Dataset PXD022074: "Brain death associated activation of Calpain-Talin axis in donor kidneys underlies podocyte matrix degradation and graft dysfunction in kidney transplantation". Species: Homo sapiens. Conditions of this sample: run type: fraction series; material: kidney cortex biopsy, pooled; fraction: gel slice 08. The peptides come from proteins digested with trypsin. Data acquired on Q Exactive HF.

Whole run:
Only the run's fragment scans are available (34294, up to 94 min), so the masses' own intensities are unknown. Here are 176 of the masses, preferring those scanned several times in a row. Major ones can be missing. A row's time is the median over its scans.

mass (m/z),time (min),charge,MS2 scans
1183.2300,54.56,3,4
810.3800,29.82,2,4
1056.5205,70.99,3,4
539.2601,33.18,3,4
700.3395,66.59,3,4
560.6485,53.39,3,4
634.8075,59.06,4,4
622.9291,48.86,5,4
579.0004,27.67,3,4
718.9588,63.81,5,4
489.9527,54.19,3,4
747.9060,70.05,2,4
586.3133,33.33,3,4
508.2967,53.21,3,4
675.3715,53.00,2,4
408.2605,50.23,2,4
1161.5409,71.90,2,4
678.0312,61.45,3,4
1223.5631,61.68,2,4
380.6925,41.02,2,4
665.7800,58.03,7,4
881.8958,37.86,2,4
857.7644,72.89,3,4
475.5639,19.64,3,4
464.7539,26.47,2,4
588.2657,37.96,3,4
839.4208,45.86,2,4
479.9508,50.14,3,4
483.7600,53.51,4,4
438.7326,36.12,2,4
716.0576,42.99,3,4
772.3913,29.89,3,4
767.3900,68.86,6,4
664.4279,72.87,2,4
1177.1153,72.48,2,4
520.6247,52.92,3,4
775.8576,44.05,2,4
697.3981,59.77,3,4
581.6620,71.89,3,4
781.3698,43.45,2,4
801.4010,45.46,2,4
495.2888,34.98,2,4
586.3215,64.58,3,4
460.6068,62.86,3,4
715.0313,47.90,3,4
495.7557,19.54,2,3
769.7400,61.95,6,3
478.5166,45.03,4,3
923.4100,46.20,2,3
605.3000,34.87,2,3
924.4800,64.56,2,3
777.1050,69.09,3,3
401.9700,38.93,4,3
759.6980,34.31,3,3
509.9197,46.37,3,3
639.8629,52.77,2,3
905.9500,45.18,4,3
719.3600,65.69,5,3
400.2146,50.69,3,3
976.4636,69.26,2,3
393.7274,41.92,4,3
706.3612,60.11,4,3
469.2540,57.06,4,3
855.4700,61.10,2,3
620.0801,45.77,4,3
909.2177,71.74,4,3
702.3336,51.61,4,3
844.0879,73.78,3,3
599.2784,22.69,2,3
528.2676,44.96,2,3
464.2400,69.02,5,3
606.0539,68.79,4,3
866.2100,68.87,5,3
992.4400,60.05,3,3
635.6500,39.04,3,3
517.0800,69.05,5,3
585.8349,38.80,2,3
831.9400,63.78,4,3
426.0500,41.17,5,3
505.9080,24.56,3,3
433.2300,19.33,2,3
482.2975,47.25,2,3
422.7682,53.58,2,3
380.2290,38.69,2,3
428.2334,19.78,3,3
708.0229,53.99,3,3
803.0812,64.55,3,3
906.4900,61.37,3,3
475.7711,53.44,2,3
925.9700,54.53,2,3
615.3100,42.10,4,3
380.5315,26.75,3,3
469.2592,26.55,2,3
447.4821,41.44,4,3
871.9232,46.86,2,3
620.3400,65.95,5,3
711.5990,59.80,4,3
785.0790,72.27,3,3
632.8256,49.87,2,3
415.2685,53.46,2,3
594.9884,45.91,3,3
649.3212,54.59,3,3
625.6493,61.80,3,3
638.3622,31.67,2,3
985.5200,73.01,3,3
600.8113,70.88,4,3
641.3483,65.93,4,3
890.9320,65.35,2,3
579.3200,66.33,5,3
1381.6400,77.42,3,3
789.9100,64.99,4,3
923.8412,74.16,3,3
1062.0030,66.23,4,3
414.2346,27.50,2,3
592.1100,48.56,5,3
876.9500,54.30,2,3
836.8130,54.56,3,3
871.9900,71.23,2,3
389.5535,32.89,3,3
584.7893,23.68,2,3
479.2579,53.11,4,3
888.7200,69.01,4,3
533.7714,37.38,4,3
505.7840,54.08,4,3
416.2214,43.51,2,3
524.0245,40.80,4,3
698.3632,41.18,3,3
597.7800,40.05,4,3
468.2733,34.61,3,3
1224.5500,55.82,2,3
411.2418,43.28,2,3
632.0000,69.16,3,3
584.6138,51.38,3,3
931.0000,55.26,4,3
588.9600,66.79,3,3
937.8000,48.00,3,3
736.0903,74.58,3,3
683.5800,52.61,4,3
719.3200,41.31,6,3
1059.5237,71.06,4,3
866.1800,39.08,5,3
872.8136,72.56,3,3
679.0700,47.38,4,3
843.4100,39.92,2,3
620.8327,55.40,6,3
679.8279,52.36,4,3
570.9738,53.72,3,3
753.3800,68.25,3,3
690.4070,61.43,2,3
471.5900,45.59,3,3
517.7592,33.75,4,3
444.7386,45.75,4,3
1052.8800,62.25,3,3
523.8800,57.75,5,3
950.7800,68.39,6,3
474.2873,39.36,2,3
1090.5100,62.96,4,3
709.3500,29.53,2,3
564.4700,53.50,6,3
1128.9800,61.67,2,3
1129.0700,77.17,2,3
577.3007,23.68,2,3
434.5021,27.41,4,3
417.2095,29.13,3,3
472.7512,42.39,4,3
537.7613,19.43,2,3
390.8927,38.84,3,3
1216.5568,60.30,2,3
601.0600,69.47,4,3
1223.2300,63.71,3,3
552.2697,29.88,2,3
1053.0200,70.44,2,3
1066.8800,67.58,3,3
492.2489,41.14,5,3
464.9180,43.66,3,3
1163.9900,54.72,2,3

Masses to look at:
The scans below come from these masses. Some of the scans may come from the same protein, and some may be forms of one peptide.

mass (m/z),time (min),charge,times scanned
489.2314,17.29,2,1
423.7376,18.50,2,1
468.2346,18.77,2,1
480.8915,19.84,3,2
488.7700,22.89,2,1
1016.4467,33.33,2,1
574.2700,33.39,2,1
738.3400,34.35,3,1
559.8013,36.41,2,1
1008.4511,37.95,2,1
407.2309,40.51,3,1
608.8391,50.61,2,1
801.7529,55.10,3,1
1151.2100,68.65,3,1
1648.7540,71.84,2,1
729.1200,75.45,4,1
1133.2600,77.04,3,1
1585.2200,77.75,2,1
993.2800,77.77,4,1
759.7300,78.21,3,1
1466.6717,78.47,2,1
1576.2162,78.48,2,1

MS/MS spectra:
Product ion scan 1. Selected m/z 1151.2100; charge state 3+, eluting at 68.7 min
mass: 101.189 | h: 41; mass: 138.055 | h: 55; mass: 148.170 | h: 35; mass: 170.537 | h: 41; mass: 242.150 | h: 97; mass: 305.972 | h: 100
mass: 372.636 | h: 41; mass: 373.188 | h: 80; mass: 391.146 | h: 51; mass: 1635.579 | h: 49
Peak assignments: b2 at 242.15, b3 at 373.19, QMM internal at 391.15
ID: IQMMQLQSTDPYLDDFYYQNYFEKLEK via the M+1 peak [0.50]; or something else [0.50]
From: Protein PAT1 homolog 1 (PATL1, Q86TB9), if the peptide is right

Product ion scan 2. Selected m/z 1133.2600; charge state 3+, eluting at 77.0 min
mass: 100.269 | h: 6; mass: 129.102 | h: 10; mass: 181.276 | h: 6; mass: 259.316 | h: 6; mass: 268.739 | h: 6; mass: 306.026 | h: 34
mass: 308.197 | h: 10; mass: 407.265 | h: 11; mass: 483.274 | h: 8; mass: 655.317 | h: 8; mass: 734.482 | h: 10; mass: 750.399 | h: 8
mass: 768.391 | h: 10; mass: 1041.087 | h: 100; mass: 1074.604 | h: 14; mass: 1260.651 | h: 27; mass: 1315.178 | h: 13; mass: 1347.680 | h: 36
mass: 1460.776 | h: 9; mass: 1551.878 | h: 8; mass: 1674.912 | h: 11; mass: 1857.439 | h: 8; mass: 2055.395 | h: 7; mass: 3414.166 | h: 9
Peak assignments: y1-H2O at 129.10, b5 at 655.32, b6 at 768.39, y19-H2O++ at 1041.09, y24++ at 1315.18
ID: KYSEFLPSMQSAQGLITQVDKLSEDIDLLK via the M+1 peak [0.60]; or something else [0.40]
From: Centromere/kinetochore protein zw10 homolog (ZW10, O43264), if the peptide is right

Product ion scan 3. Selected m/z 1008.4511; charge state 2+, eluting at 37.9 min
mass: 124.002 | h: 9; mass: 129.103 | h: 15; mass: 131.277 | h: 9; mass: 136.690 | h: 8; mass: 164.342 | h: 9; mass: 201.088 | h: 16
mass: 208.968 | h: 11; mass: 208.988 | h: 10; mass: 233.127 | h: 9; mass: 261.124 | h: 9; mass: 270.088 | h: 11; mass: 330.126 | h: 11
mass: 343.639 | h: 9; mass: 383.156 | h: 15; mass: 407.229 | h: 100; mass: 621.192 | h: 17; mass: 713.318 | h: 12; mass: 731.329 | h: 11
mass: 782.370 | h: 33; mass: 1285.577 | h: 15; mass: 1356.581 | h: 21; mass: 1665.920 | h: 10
Peak assignments: y1-H2O at 129.10, b2 at 201.09, PY-CO internal at 233.13, PY internal at 261.12, b3 at 330.13, b4-H2O at 383.16, y3 at 407.23, b7-H2O at 713.32, b7 at 731.33, y6 at 782.37, y11 at 1285.58, y12 at 1356.58
ID: EAEAMKATEDGTPYDPYK [0.90]
From: Oxysterol-binding protein 1 (OSBP, P22059)

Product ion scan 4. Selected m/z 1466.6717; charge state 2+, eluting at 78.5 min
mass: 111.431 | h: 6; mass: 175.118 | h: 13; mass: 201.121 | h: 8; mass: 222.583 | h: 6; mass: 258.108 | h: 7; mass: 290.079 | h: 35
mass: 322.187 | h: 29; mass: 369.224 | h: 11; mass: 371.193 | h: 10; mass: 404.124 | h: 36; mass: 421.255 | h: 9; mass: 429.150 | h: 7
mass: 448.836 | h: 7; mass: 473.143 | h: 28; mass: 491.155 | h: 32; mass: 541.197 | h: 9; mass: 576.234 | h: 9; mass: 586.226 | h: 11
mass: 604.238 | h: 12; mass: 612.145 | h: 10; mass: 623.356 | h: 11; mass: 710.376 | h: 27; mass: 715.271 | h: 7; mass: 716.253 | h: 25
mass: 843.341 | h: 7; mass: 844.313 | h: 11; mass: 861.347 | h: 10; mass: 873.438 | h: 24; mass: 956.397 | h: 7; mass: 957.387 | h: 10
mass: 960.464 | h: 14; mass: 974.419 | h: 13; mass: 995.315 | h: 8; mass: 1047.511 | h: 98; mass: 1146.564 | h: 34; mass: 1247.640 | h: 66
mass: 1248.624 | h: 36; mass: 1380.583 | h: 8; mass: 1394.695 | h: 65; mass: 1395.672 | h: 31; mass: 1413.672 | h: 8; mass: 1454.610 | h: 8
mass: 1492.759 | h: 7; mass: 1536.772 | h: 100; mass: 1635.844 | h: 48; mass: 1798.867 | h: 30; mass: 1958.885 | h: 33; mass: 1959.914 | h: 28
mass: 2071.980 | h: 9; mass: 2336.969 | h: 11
Peak assignments: y1 at 175.12, SL internal at 201.12, EQ internal at 258.11, b2 at 290.08, y2 at 322.19, LEQ internal at 371.19, b3 at 404.12, y3 at 421.26, b4-H2O at 473.14, b4 at 491.16, b5-H2O at 586.23, b5 at 604.24, y5 at 623.36, y6 at 710.38, b6-H2O at 715.27, b6-NH3 at 716.25, b7-H2O at 843.34, b7-NH3 at 844.31, b7 at 861.35, y7 at 873.44, b8-H2O at 956.40, b8-NH3 at 957.39, y8 at 960.46, b8 at 974.42, y9 at 1047.51, y10 at 1146.56, y11 at 1247.64, y12 at 1394.70, y14 at 1536.77, y15 at 1635.84, y16 at 1798.87, y18 at 2071.98
ID: C(cam)ENSLEQLC(cam)YVAAFTVSSYSTTVFR [0.90]
From: Oxysterol-binding protein 1 (OSBP, P22059)

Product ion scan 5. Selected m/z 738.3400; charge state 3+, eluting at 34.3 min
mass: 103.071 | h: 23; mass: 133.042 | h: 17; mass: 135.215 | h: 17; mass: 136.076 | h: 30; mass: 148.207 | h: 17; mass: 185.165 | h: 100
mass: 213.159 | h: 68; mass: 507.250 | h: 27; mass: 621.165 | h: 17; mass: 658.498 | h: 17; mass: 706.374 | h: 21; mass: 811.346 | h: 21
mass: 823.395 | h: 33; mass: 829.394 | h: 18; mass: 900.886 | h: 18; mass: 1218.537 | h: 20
Peak assignments: immonium C(cam) at 133.04, immonium Y at 136.08, a2 at 185.17, b2 at 213.16, y5 at 507.25, y8 at 829.39, y16++ at 900.89, y11 at 1218.54
ID: VIEAYC(cam)TSANFQQGHGSSTR [0.90]
From: Rho guanine nucleotide exchange factor 6 (ARHGEF6, Q15052)

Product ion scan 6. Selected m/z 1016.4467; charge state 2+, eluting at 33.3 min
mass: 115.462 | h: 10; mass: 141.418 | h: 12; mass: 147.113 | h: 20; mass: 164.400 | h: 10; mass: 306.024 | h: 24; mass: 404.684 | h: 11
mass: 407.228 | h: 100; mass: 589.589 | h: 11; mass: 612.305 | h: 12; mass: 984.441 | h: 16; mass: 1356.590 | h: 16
Peak assignments: y1 at 147.11, y3 at 407.23, precursor-CH4SO++ at 984.44, y12 at 1356.59
ID: EAEAM(ox)KATEDGTPYDPYK [0.60]; or something else [0.40]
From: Oxysterol-binding protein 1 (OSBP, P22059), if the peptide is right

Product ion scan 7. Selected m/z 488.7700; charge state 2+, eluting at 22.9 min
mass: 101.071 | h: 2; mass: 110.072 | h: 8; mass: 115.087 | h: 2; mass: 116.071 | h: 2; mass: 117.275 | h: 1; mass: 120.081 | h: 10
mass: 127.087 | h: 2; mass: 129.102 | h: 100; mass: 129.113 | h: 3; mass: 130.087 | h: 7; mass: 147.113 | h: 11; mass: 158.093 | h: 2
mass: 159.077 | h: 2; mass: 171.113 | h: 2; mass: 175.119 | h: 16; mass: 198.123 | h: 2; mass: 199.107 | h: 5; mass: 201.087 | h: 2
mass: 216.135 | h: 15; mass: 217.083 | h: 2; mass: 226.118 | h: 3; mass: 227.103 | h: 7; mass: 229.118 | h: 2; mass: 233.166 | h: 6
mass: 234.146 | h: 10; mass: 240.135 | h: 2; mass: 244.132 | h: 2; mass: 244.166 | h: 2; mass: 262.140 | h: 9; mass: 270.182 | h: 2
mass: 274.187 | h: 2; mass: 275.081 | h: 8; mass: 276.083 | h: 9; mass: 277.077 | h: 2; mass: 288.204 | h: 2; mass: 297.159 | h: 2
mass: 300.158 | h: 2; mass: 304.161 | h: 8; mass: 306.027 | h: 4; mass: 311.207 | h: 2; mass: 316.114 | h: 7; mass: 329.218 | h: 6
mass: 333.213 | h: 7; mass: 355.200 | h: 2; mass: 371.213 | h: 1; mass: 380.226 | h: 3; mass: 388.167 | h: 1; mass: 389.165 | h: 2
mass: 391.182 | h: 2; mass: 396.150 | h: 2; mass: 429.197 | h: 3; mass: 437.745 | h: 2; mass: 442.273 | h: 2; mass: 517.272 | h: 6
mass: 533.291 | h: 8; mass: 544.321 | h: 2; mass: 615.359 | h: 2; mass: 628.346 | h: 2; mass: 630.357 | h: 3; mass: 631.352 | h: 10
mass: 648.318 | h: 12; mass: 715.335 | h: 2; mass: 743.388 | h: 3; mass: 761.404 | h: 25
Peak assignments: y1-H2O at 129.10, y1-NH3 at 130.09, y1 at 147.11, b2-H2O at 198.12, b2-NH3 at 199.11, b2 at 216.14, y2 at 234.15, LDA internal at 300.16, b3-H2O at 311.21, DAE internal at 316.11, b3 at 329.22, y3 at 333.21, LDAE internal at 429.20, y5 at 533.29, y6 at 648.32, b7 at 743.39, y7 at 761.40
ID: SKLDAEVSK [0.99]
From: Catenin alpha-1 (CTNNA1, P35221)

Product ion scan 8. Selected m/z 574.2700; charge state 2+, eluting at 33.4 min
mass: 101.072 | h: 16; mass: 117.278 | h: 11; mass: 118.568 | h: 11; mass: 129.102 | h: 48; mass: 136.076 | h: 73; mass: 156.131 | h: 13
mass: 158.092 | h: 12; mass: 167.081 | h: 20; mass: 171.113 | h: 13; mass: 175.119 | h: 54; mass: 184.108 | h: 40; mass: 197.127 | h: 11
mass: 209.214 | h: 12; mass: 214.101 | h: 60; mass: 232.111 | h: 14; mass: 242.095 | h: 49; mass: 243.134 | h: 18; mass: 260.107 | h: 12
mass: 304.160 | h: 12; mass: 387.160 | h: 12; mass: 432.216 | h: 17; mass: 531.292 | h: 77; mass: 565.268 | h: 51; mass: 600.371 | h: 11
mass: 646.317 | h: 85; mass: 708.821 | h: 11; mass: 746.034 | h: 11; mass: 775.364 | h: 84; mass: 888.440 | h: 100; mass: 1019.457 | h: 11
Peak assignments: a1 at 101.07, y1-NH3 at 158.09, y1 at 175.12, a2 at 232.11, b2-H2O at 242.10, LE internal at 243.13, b2 at 260.11, y2 at 304.16, y3 at 432.22, y4 at 531.29, precursor-H2O++ at 565.27, y5 at 646.32, y6 at 775.36, y7 at 888.44
ID: QMLEDVQER [0.90]
From: Conserved oligomeric Golgi complex subunit 3 (COG3, Q96JB2)

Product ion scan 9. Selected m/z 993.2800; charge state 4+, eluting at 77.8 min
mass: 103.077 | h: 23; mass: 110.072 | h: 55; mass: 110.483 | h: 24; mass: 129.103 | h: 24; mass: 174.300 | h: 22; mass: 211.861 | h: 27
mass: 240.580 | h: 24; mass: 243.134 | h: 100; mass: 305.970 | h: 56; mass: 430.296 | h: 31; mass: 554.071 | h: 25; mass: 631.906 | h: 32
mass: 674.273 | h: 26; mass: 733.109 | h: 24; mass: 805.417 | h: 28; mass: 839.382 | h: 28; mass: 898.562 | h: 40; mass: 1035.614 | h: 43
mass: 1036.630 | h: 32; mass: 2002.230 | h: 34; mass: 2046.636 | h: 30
Peak assignments: immonium H at 110.07, b2 at 243.13, y4 at 430.30, b14++ at 805.42, y10 at 898.56, y11 at 1035.61
ID: IELSVWKDDLTTHAVDAVVNAAN(deam)EDLLHGGGLALALVK via the M+1 peak [0.20]; or IELSVWKDDLTTHAVDAVVN(deam)AANEDLLHGGGLALALVK via the M+1 peak [0.20]; or IELSVWKDDLTTHAVDAVVNAANEDLLHGGGLALALVK via the M+2 peak [0.20]; or something else [0.40]
The extra dalton could be deamidation or an isotope peak.
From: Protein mono-ADP-ribosyltransferase PARP9 (PARP9, Q8IXQ6), if the peptide is right

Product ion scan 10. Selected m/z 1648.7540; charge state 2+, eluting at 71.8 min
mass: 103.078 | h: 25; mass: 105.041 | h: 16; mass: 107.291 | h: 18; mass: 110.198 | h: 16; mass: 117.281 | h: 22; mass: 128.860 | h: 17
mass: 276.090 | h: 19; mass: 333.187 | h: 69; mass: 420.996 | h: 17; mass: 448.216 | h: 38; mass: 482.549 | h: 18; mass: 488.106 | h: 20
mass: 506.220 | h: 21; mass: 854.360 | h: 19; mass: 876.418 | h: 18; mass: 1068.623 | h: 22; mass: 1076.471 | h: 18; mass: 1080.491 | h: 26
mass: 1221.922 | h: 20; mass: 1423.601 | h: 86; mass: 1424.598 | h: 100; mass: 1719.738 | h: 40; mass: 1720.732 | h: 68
Peak assignments: y3 at 333.19, y4 at 448.22, b4 at 506.22, b8 at 876.42, y9 at 1080.49, y12 at 1423.60, y12 iso1 at 1424.60, y15 at 1719.74, y15 iso1 at 1720.73
ID: FTEQVEAAVEALSSDPAQPMDENEFIDASR [0.60]; or something else [0.40]
From: Catenin alpha-1 (CTNNA1, P35221), if the peptide is right

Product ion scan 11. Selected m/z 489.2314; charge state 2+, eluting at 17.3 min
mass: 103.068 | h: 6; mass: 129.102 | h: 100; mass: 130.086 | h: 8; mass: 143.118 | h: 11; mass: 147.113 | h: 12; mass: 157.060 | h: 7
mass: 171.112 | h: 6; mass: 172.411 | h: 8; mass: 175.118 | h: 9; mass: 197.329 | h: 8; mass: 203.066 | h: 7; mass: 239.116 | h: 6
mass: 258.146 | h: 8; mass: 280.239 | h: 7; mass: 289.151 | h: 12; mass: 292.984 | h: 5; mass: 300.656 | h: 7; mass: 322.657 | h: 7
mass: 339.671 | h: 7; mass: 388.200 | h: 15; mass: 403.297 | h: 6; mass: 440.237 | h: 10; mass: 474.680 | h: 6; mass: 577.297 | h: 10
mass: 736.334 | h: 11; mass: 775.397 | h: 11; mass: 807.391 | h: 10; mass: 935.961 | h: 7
Peak assignments: y1 at 175.12, b2 at 203.07, y4++ at 289.15, y5++ at 339.67, y6++ at 388.20, y3 at 440.24, y4 at 577.30, y6 at 775.40
ID: SDPTHQHR [0.98]
From: Dual specificity tyrosine-phosphorylation-regulated kinase 1A (DYRK1A, Q13627)

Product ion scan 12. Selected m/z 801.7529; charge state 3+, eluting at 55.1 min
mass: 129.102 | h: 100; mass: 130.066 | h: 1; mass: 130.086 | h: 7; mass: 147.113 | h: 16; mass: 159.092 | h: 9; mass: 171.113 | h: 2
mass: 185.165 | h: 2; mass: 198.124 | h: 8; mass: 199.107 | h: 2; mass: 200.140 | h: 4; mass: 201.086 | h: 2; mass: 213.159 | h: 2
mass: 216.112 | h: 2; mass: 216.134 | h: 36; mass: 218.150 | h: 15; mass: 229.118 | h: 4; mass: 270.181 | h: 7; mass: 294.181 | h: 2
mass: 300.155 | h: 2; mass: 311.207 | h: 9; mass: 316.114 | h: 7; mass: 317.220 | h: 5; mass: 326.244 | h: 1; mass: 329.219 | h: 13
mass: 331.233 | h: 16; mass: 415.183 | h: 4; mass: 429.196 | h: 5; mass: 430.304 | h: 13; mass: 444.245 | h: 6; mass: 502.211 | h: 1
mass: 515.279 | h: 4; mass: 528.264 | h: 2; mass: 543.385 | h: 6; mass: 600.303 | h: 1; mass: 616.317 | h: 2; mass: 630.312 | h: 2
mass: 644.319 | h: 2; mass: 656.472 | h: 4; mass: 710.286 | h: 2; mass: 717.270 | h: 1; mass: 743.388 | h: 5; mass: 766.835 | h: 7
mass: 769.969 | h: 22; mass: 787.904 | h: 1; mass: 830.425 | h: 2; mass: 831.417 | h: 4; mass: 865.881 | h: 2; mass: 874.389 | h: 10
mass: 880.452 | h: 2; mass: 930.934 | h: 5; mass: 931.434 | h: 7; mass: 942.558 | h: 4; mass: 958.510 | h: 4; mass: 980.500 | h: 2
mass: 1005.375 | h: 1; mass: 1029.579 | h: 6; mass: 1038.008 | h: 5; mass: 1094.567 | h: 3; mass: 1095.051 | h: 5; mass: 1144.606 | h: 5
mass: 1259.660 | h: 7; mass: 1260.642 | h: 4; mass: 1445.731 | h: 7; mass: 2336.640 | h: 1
Against scan 7, the neutral mass is about 1426.71 Da heavier. Shared peaks include scan 7's b2, b3, b7 and y1.
Peak assignments: y1-H2O at 129.10, y1-NH3 at 130.09, y1 at 147.11, immonium W at 159.09, IV-CO internal at 185.17, b2-H2O at 198.12, b2-NH3 at 199.11, y2-H2O at 200.14, AE internal at 201.09, IV internal at 213.16, b2 at 216.13, y2 at 218.15, LD internal at 229.12, LDA internal at 300.16, b3-H2O at 311.21, DAE internal at 316.11, IIV internal at 326.24, b3 at 329.22, y3 at 331.23, DAEV internal at 415.18, LDAE internal at 429.20, y4 at 430.30, b4 at 444.25, b5 at 515.28, y5 at 543.39, b11++ at 630.31, b6 at 644.32, y6 at 656.47, b7 at 743.39, b8 at 830.43, b16-NH3++ at 865.88, b16++ at 874.39, y16++ at 880.45, b17++ at 930.93, b17++ iso1 at 931.43, y9 at 942.56, b9 at 958.51, y18++ at 980.50, y10 at 1029.58, y19++ at 1038.01, y20++ at 1094.57, b10 at 1144.61, y12 at 1259.66, y13 at 1445.73
ID: SKLDAEVSKWDDSGNDIIVLAK [0.99]
From: Catenin alpha-1 (CTNNA1, P35221)

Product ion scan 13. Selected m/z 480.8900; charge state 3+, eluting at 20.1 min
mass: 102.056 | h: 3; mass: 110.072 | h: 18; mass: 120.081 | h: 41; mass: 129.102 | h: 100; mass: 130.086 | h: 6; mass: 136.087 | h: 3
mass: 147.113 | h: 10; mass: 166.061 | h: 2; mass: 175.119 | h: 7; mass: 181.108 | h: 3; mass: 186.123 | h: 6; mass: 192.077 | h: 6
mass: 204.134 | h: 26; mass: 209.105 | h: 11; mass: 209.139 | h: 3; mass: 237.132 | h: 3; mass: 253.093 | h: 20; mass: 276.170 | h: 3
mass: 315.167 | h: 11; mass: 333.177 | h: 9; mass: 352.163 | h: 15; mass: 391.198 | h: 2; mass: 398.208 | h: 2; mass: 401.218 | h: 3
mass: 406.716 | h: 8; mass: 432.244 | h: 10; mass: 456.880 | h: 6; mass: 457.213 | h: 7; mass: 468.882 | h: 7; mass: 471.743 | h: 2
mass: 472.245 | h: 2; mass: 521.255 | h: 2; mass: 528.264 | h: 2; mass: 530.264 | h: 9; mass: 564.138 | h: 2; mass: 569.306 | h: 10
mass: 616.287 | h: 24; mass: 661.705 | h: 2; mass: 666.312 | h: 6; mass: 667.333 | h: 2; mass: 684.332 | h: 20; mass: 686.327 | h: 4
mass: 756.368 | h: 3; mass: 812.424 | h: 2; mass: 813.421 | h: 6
Peak assignments: none
ID: no confident match

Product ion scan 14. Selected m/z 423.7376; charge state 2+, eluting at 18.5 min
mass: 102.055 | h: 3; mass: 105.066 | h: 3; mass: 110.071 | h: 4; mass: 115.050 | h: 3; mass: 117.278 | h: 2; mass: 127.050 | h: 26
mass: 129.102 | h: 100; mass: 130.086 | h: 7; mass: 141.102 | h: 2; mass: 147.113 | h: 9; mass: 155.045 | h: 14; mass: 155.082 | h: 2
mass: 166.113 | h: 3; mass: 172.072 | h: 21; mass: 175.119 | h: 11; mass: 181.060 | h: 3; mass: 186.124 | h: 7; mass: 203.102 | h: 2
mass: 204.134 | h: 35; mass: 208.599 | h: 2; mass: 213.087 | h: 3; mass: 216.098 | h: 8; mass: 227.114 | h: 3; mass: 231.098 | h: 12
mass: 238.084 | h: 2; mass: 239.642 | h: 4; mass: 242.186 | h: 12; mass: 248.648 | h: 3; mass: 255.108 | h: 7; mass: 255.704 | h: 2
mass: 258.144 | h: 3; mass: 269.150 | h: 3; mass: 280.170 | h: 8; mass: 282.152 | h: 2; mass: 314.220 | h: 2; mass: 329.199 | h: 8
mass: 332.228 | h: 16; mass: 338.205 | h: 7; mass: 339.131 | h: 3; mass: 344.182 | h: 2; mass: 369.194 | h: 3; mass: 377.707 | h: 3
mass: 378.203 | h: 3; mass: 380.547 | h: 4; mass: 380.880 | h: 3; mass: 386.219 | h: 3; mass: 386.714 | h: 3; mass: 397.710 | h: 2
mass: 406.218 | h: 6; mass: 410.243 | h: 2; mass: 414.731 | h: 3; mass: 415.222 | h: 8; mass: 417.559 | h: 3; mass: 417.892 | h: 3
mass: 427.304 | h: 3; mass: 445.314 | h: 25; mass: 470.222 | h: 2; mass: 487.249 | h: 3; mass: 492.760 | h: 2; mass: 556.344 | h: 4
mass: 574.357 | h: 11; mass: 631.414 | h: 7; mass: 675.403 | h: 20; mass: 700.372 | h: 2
Peak assignments: immonium E at 102.06, y1-H2O at 129.10, y1-NH3 at 130.09, y1 at 147.11, b2-NH3 at 155.05, b2 at 172.07, y2-H2O at 186.12, TE-CO internal at 203.10, y2 at 204.13, TE-H2O internal at 213.09, NT internal at 216.10, TE internal at 231.10, LK internal at 242.19, b3-H2O at 255.11, y3-H2O at 314.22, y6-H2O++ at 329.20, y3 at 332.23, y6++ at 338.21, TEL internal at 344.18, y7-H2O++ at 386.22, y7-NH3++ at 386.71, precursor-H2O++ at 414.73, precursor-NH3++ at 415.22, y4-H2O at 427.30, y4 at 445.31, y5-H2O at 556.34, y5 at 574.36, y6 at 675.40
ID: GNTELKGK [0.99]
From: Cell adhesion molecule 1 (CADM1, Q9BY67)

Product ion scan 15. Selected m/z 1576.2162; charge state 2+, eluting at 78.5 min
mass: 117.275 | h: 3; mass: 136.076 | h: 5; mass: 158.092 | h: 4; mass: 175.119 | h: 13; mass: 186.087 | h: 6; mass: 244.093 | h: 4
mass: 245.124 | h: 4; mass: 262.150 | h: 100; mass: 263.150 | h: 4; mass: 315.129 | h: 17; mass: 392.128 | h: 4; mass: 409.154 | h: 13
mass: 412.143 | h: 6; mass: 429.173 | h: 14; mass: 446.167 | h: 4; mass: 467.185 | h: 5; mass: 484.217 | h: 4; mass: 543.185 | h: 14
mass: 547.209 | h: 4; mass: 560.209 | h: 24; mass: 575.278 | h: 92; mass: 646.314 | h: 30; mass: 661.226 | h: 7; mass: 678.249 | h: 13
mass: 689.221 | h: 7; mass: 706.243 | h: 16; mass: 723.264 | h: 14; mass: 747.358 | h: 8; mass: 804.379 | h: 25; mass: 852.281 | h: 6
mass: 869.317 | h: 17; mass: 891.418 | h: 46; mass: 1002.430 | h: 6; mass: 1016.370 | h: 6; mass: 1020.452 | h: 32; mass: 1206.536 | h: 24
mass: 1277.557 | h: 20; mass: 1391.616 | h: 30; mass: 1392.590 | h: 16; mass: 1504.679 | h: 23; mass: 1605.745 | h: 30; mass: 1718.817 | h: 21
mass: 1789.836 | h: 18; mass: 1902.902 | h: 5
Peak assignments: immonium Y at 136.08, a2 at 158.09, y1 at 175.12, b2 at 186.09, EN internal at 244.09, y2-NH3 at 245.12, y2 at 262.15, b3 at 315.13, NMY internal at 409.15, b4-NH3 at 412.14, b4 at 429.17, AENM internal at 446.17, b5-NH3 at 543.19, b5 at 560.21, y5 at 575.28, y6 at 646.31, b6-NH3 at 706.24, b6 at 723.26, y7 at 747.36, y8 at 804.38, b7-NH3 at 869.32, y9 at 891.42, y10-H2O at 1002.43, b8-NH3 at 1016.37, y10 at 1020.45, y11 at 1206.54, y12 at 1277.56, y13 at 1391.62, y14 at 1504.68, y15 at 1605.75, y16 at 1718.82
ID: NAENMYYFSELALTLNAWESGTAPTDSR [0.99]
From: Oxysterol-binding protein 1 (OSBP, P22059)

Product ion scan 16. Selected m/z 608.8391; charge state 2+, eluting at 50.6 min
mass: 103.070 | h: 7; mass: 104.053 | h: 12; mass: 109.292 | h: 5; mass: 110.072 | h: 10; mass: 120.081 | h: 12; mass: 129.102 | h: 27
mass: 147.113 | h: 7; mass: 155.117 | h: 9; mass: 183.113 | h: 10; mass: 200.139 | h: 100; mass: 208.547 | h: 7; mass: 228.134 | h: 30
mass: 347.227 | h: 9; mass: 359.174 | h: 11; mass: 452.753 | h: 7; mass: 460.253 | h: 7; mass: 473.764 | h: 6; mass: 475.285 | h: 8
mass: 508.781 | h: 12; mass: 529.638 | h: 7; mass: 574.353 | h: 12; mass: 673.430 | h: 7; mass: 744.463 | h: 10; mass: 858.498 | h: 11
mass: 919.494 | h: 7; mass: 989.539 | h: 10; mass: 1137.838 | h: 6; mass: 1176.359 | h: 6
Peak assignments: immonium M at 104.05, y1-H2O at 129.10, y1 at 147.11, a2 at 200.14, b2 at 228.13, y3 at 347.23, b3 at 359.17, y4 at 475.29, y5 at 574.35, y6 at 673.43, y7 at 744.46, y8 at 858.50, y9 at 989.54
ID: NLMNAVVQTVK [0.99]
From: Catenin alpha-1 (CTNNA1, P35221) (or a close relative)

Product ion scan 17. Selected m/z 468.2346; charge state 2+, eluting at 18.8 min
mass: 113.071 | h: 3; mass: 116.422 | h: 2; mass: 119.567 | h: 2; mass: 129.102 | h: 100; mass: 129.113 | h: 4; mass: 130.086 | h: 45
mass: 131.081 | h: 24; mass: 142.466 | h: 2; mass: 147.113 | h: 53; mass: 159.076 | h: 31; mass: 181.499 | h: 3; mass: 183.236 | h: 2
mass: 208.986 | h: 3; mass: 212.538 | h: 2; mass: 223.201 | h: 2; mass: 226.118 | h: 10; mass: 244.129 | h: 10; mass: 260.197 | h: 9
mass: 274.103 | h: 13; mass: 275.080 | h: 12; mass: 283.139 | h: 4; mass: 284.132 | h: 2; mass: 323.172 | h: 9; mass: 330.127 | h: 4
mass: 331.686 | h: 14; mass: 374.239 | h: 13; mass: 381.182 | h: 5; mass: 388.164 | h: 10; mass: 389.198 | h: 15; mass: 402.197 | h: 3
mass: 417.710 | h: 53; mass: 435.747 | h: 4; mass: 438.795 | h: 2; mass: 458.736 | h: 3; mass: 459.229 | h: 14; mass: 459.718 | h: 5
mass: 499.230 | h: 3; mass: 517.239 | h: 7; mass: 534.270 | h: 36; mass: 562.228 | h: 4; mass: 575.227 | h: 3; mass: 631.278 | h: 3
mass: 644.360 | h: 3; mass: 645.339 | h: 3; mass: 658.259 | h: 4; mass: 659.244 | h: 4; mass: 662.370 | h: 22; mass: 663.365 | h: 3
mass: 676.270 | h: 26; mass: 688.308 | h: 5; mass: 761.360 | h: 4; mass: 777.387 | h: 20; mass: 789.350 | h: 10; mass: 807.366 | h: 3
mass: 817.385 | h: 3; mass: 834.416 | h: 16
Peak assignments: y1-H2O at 129.10, y1-NH3 at 130.09, a2 at 131.08, y1 at 147.11, b2 at 159.08, DK internal at 244.13, y2 at 260.20, b3 at 274.10, C(cam)N internal at 275.08, y5-NH3++ at 323.17, b6-NH3++ at 330.13, y5++ at 331.69, y3 at 374.24, C(cam)NL internal at 388.16, y6++ at 389.20, b4 at 402.20, y7++ at 417.71, precursor-H2O++ at 459.23, precursor-NH3++ at 459.72, y4-NH3 at 517.24, y4 at 534.27, b5 at 562.23, y5-NH3 at 645.34, b6-H2O at 658.26, b6-NH3 at 659.24, y5 at 662.37, b6 at 676.27, a7 at 761.36, y6 at 777.39, b7 at 789.35, y7-NH3 at 817.39, y7 at 834.42
ID: TGDKC(cam)NLK [0.99]
From: Oxysterol-binding protein 1 (OSBP, P22059)

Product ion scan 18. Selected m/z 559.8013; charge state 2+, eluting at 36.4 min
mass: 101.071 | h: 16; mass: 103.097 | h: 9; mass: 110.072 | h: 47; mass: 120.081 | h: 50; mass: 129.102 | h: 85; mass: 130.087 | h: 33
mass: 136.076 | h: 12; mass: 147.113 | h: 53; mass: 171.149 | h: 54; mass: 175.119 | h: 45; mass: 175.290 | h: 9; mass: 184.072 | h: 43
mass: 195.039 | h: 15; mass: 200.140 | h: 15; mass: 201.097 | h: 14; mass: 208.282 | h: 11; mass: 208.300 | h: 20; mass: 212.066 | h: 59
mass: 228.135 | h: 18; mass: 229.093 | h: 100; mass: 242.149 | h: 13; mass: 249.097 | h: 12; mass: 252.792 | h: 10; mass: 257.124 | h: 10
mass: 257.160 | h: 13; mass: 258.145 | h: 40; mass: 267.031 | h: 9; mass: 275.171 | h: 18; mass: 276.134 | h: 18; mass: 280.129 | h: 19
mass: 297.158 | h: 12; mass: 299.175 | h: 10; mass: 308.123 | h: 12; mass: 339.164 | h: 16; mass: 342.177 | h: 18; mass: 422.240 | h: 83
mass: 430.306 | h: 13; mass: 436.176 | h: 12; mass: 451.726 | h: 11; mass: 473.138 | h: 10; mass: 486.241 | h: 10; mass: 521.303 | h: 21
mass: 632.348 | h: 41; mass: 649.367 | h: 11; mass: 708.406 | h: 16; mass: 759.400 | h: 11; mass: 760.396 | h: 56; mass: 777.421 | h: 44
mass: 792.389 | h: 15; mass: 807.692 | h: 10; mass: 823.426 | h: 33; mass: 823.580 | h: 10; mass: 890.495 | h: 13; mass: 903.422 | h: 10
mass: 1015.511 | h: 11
Peak assignments: immonium Q at 101.07, immonium F at 120.08, y1-H2O at 129.10, y1-NH3 at 130.09, y1 at 147.11, NI-CO internal at 200.14, a2 at 201.10, b2-NH3 at 212.07, NI internal at 228.14, b2 at 229.09, IQ internal at 242.15, QQ internal at 257.12, y2-H2O at 257.16, y2-NH3 at 258.15, y2 at 275.17, FQ internal at 276.13, b3 at 342.18, y3 at 422.24, y4 at 521.30, y5-NH3 at 632.35, y5 at 649.37, y6-NH3 at 760.40, y6 at 777.42
ID: NNIQQVFQK [0.99]
From: Conserved oligomeric Golgi complex subunit 3 (COG3, Q96JB2)

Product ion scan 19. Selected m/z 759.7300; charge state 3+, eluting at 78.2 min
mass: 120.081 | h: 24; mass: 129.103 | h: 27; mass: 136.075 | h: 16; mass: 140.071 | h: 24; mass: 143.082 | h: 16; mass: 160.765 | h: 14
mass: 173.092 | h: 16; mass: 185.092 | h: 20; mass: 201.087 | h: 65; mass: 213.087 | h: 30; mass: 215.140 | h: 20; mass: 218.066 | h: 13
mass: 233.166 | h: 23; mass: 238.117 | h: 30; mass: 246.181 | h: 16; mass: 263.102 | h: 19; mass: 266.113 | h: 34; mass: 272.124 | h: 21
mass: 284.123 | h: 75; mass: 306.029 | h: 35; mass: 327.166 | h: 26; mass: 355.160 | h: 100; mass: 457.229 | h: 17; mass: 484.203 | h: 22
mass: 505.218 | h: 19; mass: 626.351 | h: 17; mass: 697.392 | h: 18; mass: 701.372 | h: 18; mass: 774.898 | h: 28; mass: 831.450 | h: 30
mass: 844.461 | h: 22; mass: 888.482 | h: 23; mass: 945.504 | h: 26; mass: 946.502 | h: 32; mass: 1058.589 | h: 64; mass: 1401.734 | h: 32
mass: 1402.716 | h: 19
Peak assignments: immonium F at 120.08, y1-H2O at 129.10, TA internal at 173.09, AE internal at 201.09, b2-H2O at 213.09, y2 at 246.18, FD internal at 263.10, AAE internal at 272.12, b3-H2O at 284.12, b4-H2O at 355.16, b5-H2O at 484.20, y5 at 626.35, y6 at 697.39, y12++ at 701.37, y13++ at 774.90, y14++ at 831.45, y7 at 844.46, y8 at 945.50, y8 iso1 at 946.50, y9 at 1058.59, y12 at 1401.73
ID: ETAAEILFDEVLTFAKDHVK via the M+1 peak [0.90]
From: Protein mono-ADP-ribosyltransferase PARP9 (PARP9, Q8IXQ6)

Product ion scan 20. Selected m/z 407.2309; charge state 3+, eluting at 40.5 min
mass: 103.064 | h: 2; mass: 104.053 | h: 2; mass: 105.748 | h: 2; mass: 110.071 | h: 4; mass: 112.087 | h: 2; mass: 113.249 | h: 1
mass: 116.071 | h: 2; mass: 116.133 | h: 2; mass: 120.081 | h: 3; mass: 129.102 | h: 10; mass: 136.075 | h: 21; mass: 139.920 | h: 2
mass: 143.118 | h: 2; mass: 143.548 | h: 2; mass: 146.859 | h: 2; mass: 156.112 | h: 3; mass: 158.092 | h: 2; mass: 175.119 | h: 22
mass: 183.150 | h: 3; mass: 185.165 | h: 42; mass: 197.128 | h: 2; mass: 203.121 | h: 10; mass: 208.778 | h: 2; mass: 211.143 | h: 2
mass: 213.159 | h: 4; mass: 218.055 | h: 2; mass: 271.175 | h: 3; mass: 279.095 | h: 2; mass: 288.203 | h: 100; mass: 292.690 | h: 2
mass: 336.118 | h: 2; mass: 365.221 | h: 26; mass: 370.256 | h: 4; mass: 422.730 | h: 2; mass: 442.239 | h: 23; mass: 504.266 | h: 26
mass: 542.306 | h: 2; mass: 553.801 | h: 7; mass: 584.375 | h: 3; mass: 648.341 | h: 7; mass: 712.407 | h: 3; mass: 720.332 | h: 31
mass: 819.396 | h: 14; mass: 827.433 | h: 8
Peak assignments: immonium R-NH3 at 112.09, immonium Y at 136.08, y1-NH3 at 158.09, y1 at 175.12, a2 at 185.17, b2 at 213.16, y2-NH3 at 271.18, YD internal at 279.10, y2 at 288.20, YDG internal at 336.12, y6++ at 365.22, y7++ at 422.73, DGIR internal at 442.24, y8++ at 504.27, y4-NH3 at 542.31, y9++ at 553.80, y6-NH3 at 712.41, y7-NH3 at 827.43
ID: LVYDGIRDIR [0.99]
From: Catenin alpha-1 (CTNNA1, P35221)

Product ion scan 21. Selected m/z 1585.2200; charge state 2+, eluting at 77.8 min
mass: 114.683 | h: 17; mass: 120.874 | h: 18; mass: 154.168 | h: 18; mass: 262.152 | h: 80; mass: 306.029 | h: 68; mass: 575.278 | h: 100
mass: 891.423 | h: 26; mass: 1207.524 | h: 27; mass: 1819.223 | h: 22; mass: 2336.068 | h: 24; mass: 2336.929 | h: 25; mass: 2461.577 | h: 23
Peak assignments: y2 at 262.15, y5 at 575.28, y9 at 891.42
ID: NAENM(ox)YYFSELALTLNAWESGTAPTDSR via the M+2 peak [0.40]; or NAEN(deam)M(ox)YYFSELALTLNAWESGTAPTDSR via the M+1 peak [0.05]; or NAENM(ox)YYFSELALTLN(deam)AWESGTAPTDSR via the M+1 peak [0.05]; or something else [0.50]
The extra dalton could be deamidation or an isotope peak.
From: Oxysterol-binding protein 1 (OSBP, P22059), if the peptide is right

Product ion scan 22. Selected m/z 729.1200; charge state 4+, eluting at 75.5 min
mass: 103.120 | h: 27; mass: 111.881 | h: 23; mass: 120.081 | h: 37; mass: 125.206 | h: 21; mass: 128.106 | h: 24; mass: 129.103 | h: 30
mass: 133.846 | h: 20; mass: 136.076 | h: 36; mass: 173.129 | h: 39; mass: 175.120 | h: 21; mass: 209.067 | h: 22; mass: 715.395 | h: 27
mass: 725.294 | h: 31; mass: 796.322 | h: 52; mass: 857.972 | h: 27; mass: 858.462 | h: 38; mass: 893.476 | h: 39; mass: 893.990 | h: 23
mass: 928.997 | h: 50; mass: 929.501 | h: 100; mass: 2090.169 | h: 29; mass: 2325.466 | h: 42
Peak assignments: immonium F at 120.08, y1 at 175.12, y6 at 725.29, y7 at 796.32, b15++ at 857.97, b16++ at 893.48, b17++ at 929.00, b17++ iso1 at 929.50
ID: FRPSLEERLESIISGAALM(ox)ADSSC(cam)TR via the M+1 peak [0.60]; or something else [0.40]
From: Catenin alpha-1 (CTNNA1, P35221) (or a close relative), if the peptide is right

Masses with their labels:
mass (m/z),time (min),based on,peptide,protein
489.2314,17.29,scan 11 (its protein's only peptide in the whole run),SDPTHQHR,DYRK1A (rests on one peptide)
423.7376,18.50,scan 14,GNTELKGK,CADM1
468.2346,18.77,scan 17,TGDKC(cam)NLK,OSBP
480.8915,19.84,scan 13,not assigned,-
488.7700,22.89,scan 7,SKLDAEVSK,CTNNA1
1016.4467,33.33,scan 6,EAEAM(ox)KATEDGTPYDPYK (uncertain),"OSBP, if the peptide is right"
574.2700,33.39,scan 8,QMLEDVQER,COG3
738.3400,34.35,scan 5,VIEAYC(cam)TSANFQQGHGSSTR,ARHGEF6
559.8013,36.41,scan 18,NNIQQVFQK,COG3
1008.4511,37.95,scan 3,EAEAMKATEDGTPYDPYK,OSBP
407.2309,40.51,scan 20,LVYDGIRDIR,CTNNA1
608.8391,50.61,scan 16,NLMNAVVQTVK,CTNNA1 (or a close relative)
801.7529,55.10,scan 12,SKLDAEVSKWDDSGNDIIVLAK,CTNNA1
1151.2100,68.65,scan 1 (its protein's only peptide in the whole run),IQMMQLQSTDPYLDDFYYQNYFEKLEK via the M+1 peak (uncertain),"PATL1, if the peptide is right (rests on one peptide)"
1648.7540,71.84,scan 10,FTEQVEAAVEALSSDPAQPMDENEFIDASR (uncertain),"CTNNA1, if the peptide is right"
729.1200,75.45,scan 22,FRPSLEERLESIISGAALM(ox)ADSSC(cam)TR via the M+1 peak (uncertain),"CTNNA1 (or a close relative), if the peptide is right"
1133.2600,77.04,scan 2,KYSEFLPSMQSAQGLITQVDKLSEDIDLLK via the M+1 peak (uncertain),"ZW10, if the peptide is right"
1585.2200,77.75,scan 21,NAENM(ox)YYFSELALTLNAWESGTAPTDSR via the M+2 peak (only a guess),"OSBP, if the peptide is right"
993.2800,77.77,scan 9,IELSVWKDDLTTHAVDAVVNAAN(deam)EDLLHGGGLALALVK via the M+1 peak (only a guess),"PARP9, if the peptide is right"
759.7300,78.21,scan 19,ETAAEILFDEVLTFAKDHVK via the M+1 peak,PARP9
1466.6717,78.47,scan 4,C(cam)ENSLEQLC(cam)YVAAFTVSSYSTTVFR,OSBP
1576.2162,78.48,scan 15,NAENMYYFSELALTLNAWESGTAPTDSR,OSBP

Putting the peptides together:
- Scans 3, 4, 15 and 17: 4 peptides of Oxysterol-binding protein 1 (OSBP, P22059). These scans cover residues 466-490, 605-612, 689-716 and 751-768 of its 807 residues. Scans 6 and 21 may belong here too.
- Scans 7, 12, 16 and 20: 4 peptides of Catenin alpha-1 (CTNNA1, P35221). These scans cover residues 617-626, 696-717 and 824-834 of its 906 residues. 1 of the peptides could also come from a close relative. Scans 10 and 22 may belong here too.
- Scans 8 and 18: 2 peptides of Conserved oligomeric Golgi complex subunit 3 (COG3, Q96JB2). These scans cover residues 455-463 and 787-795 of its 828 residues.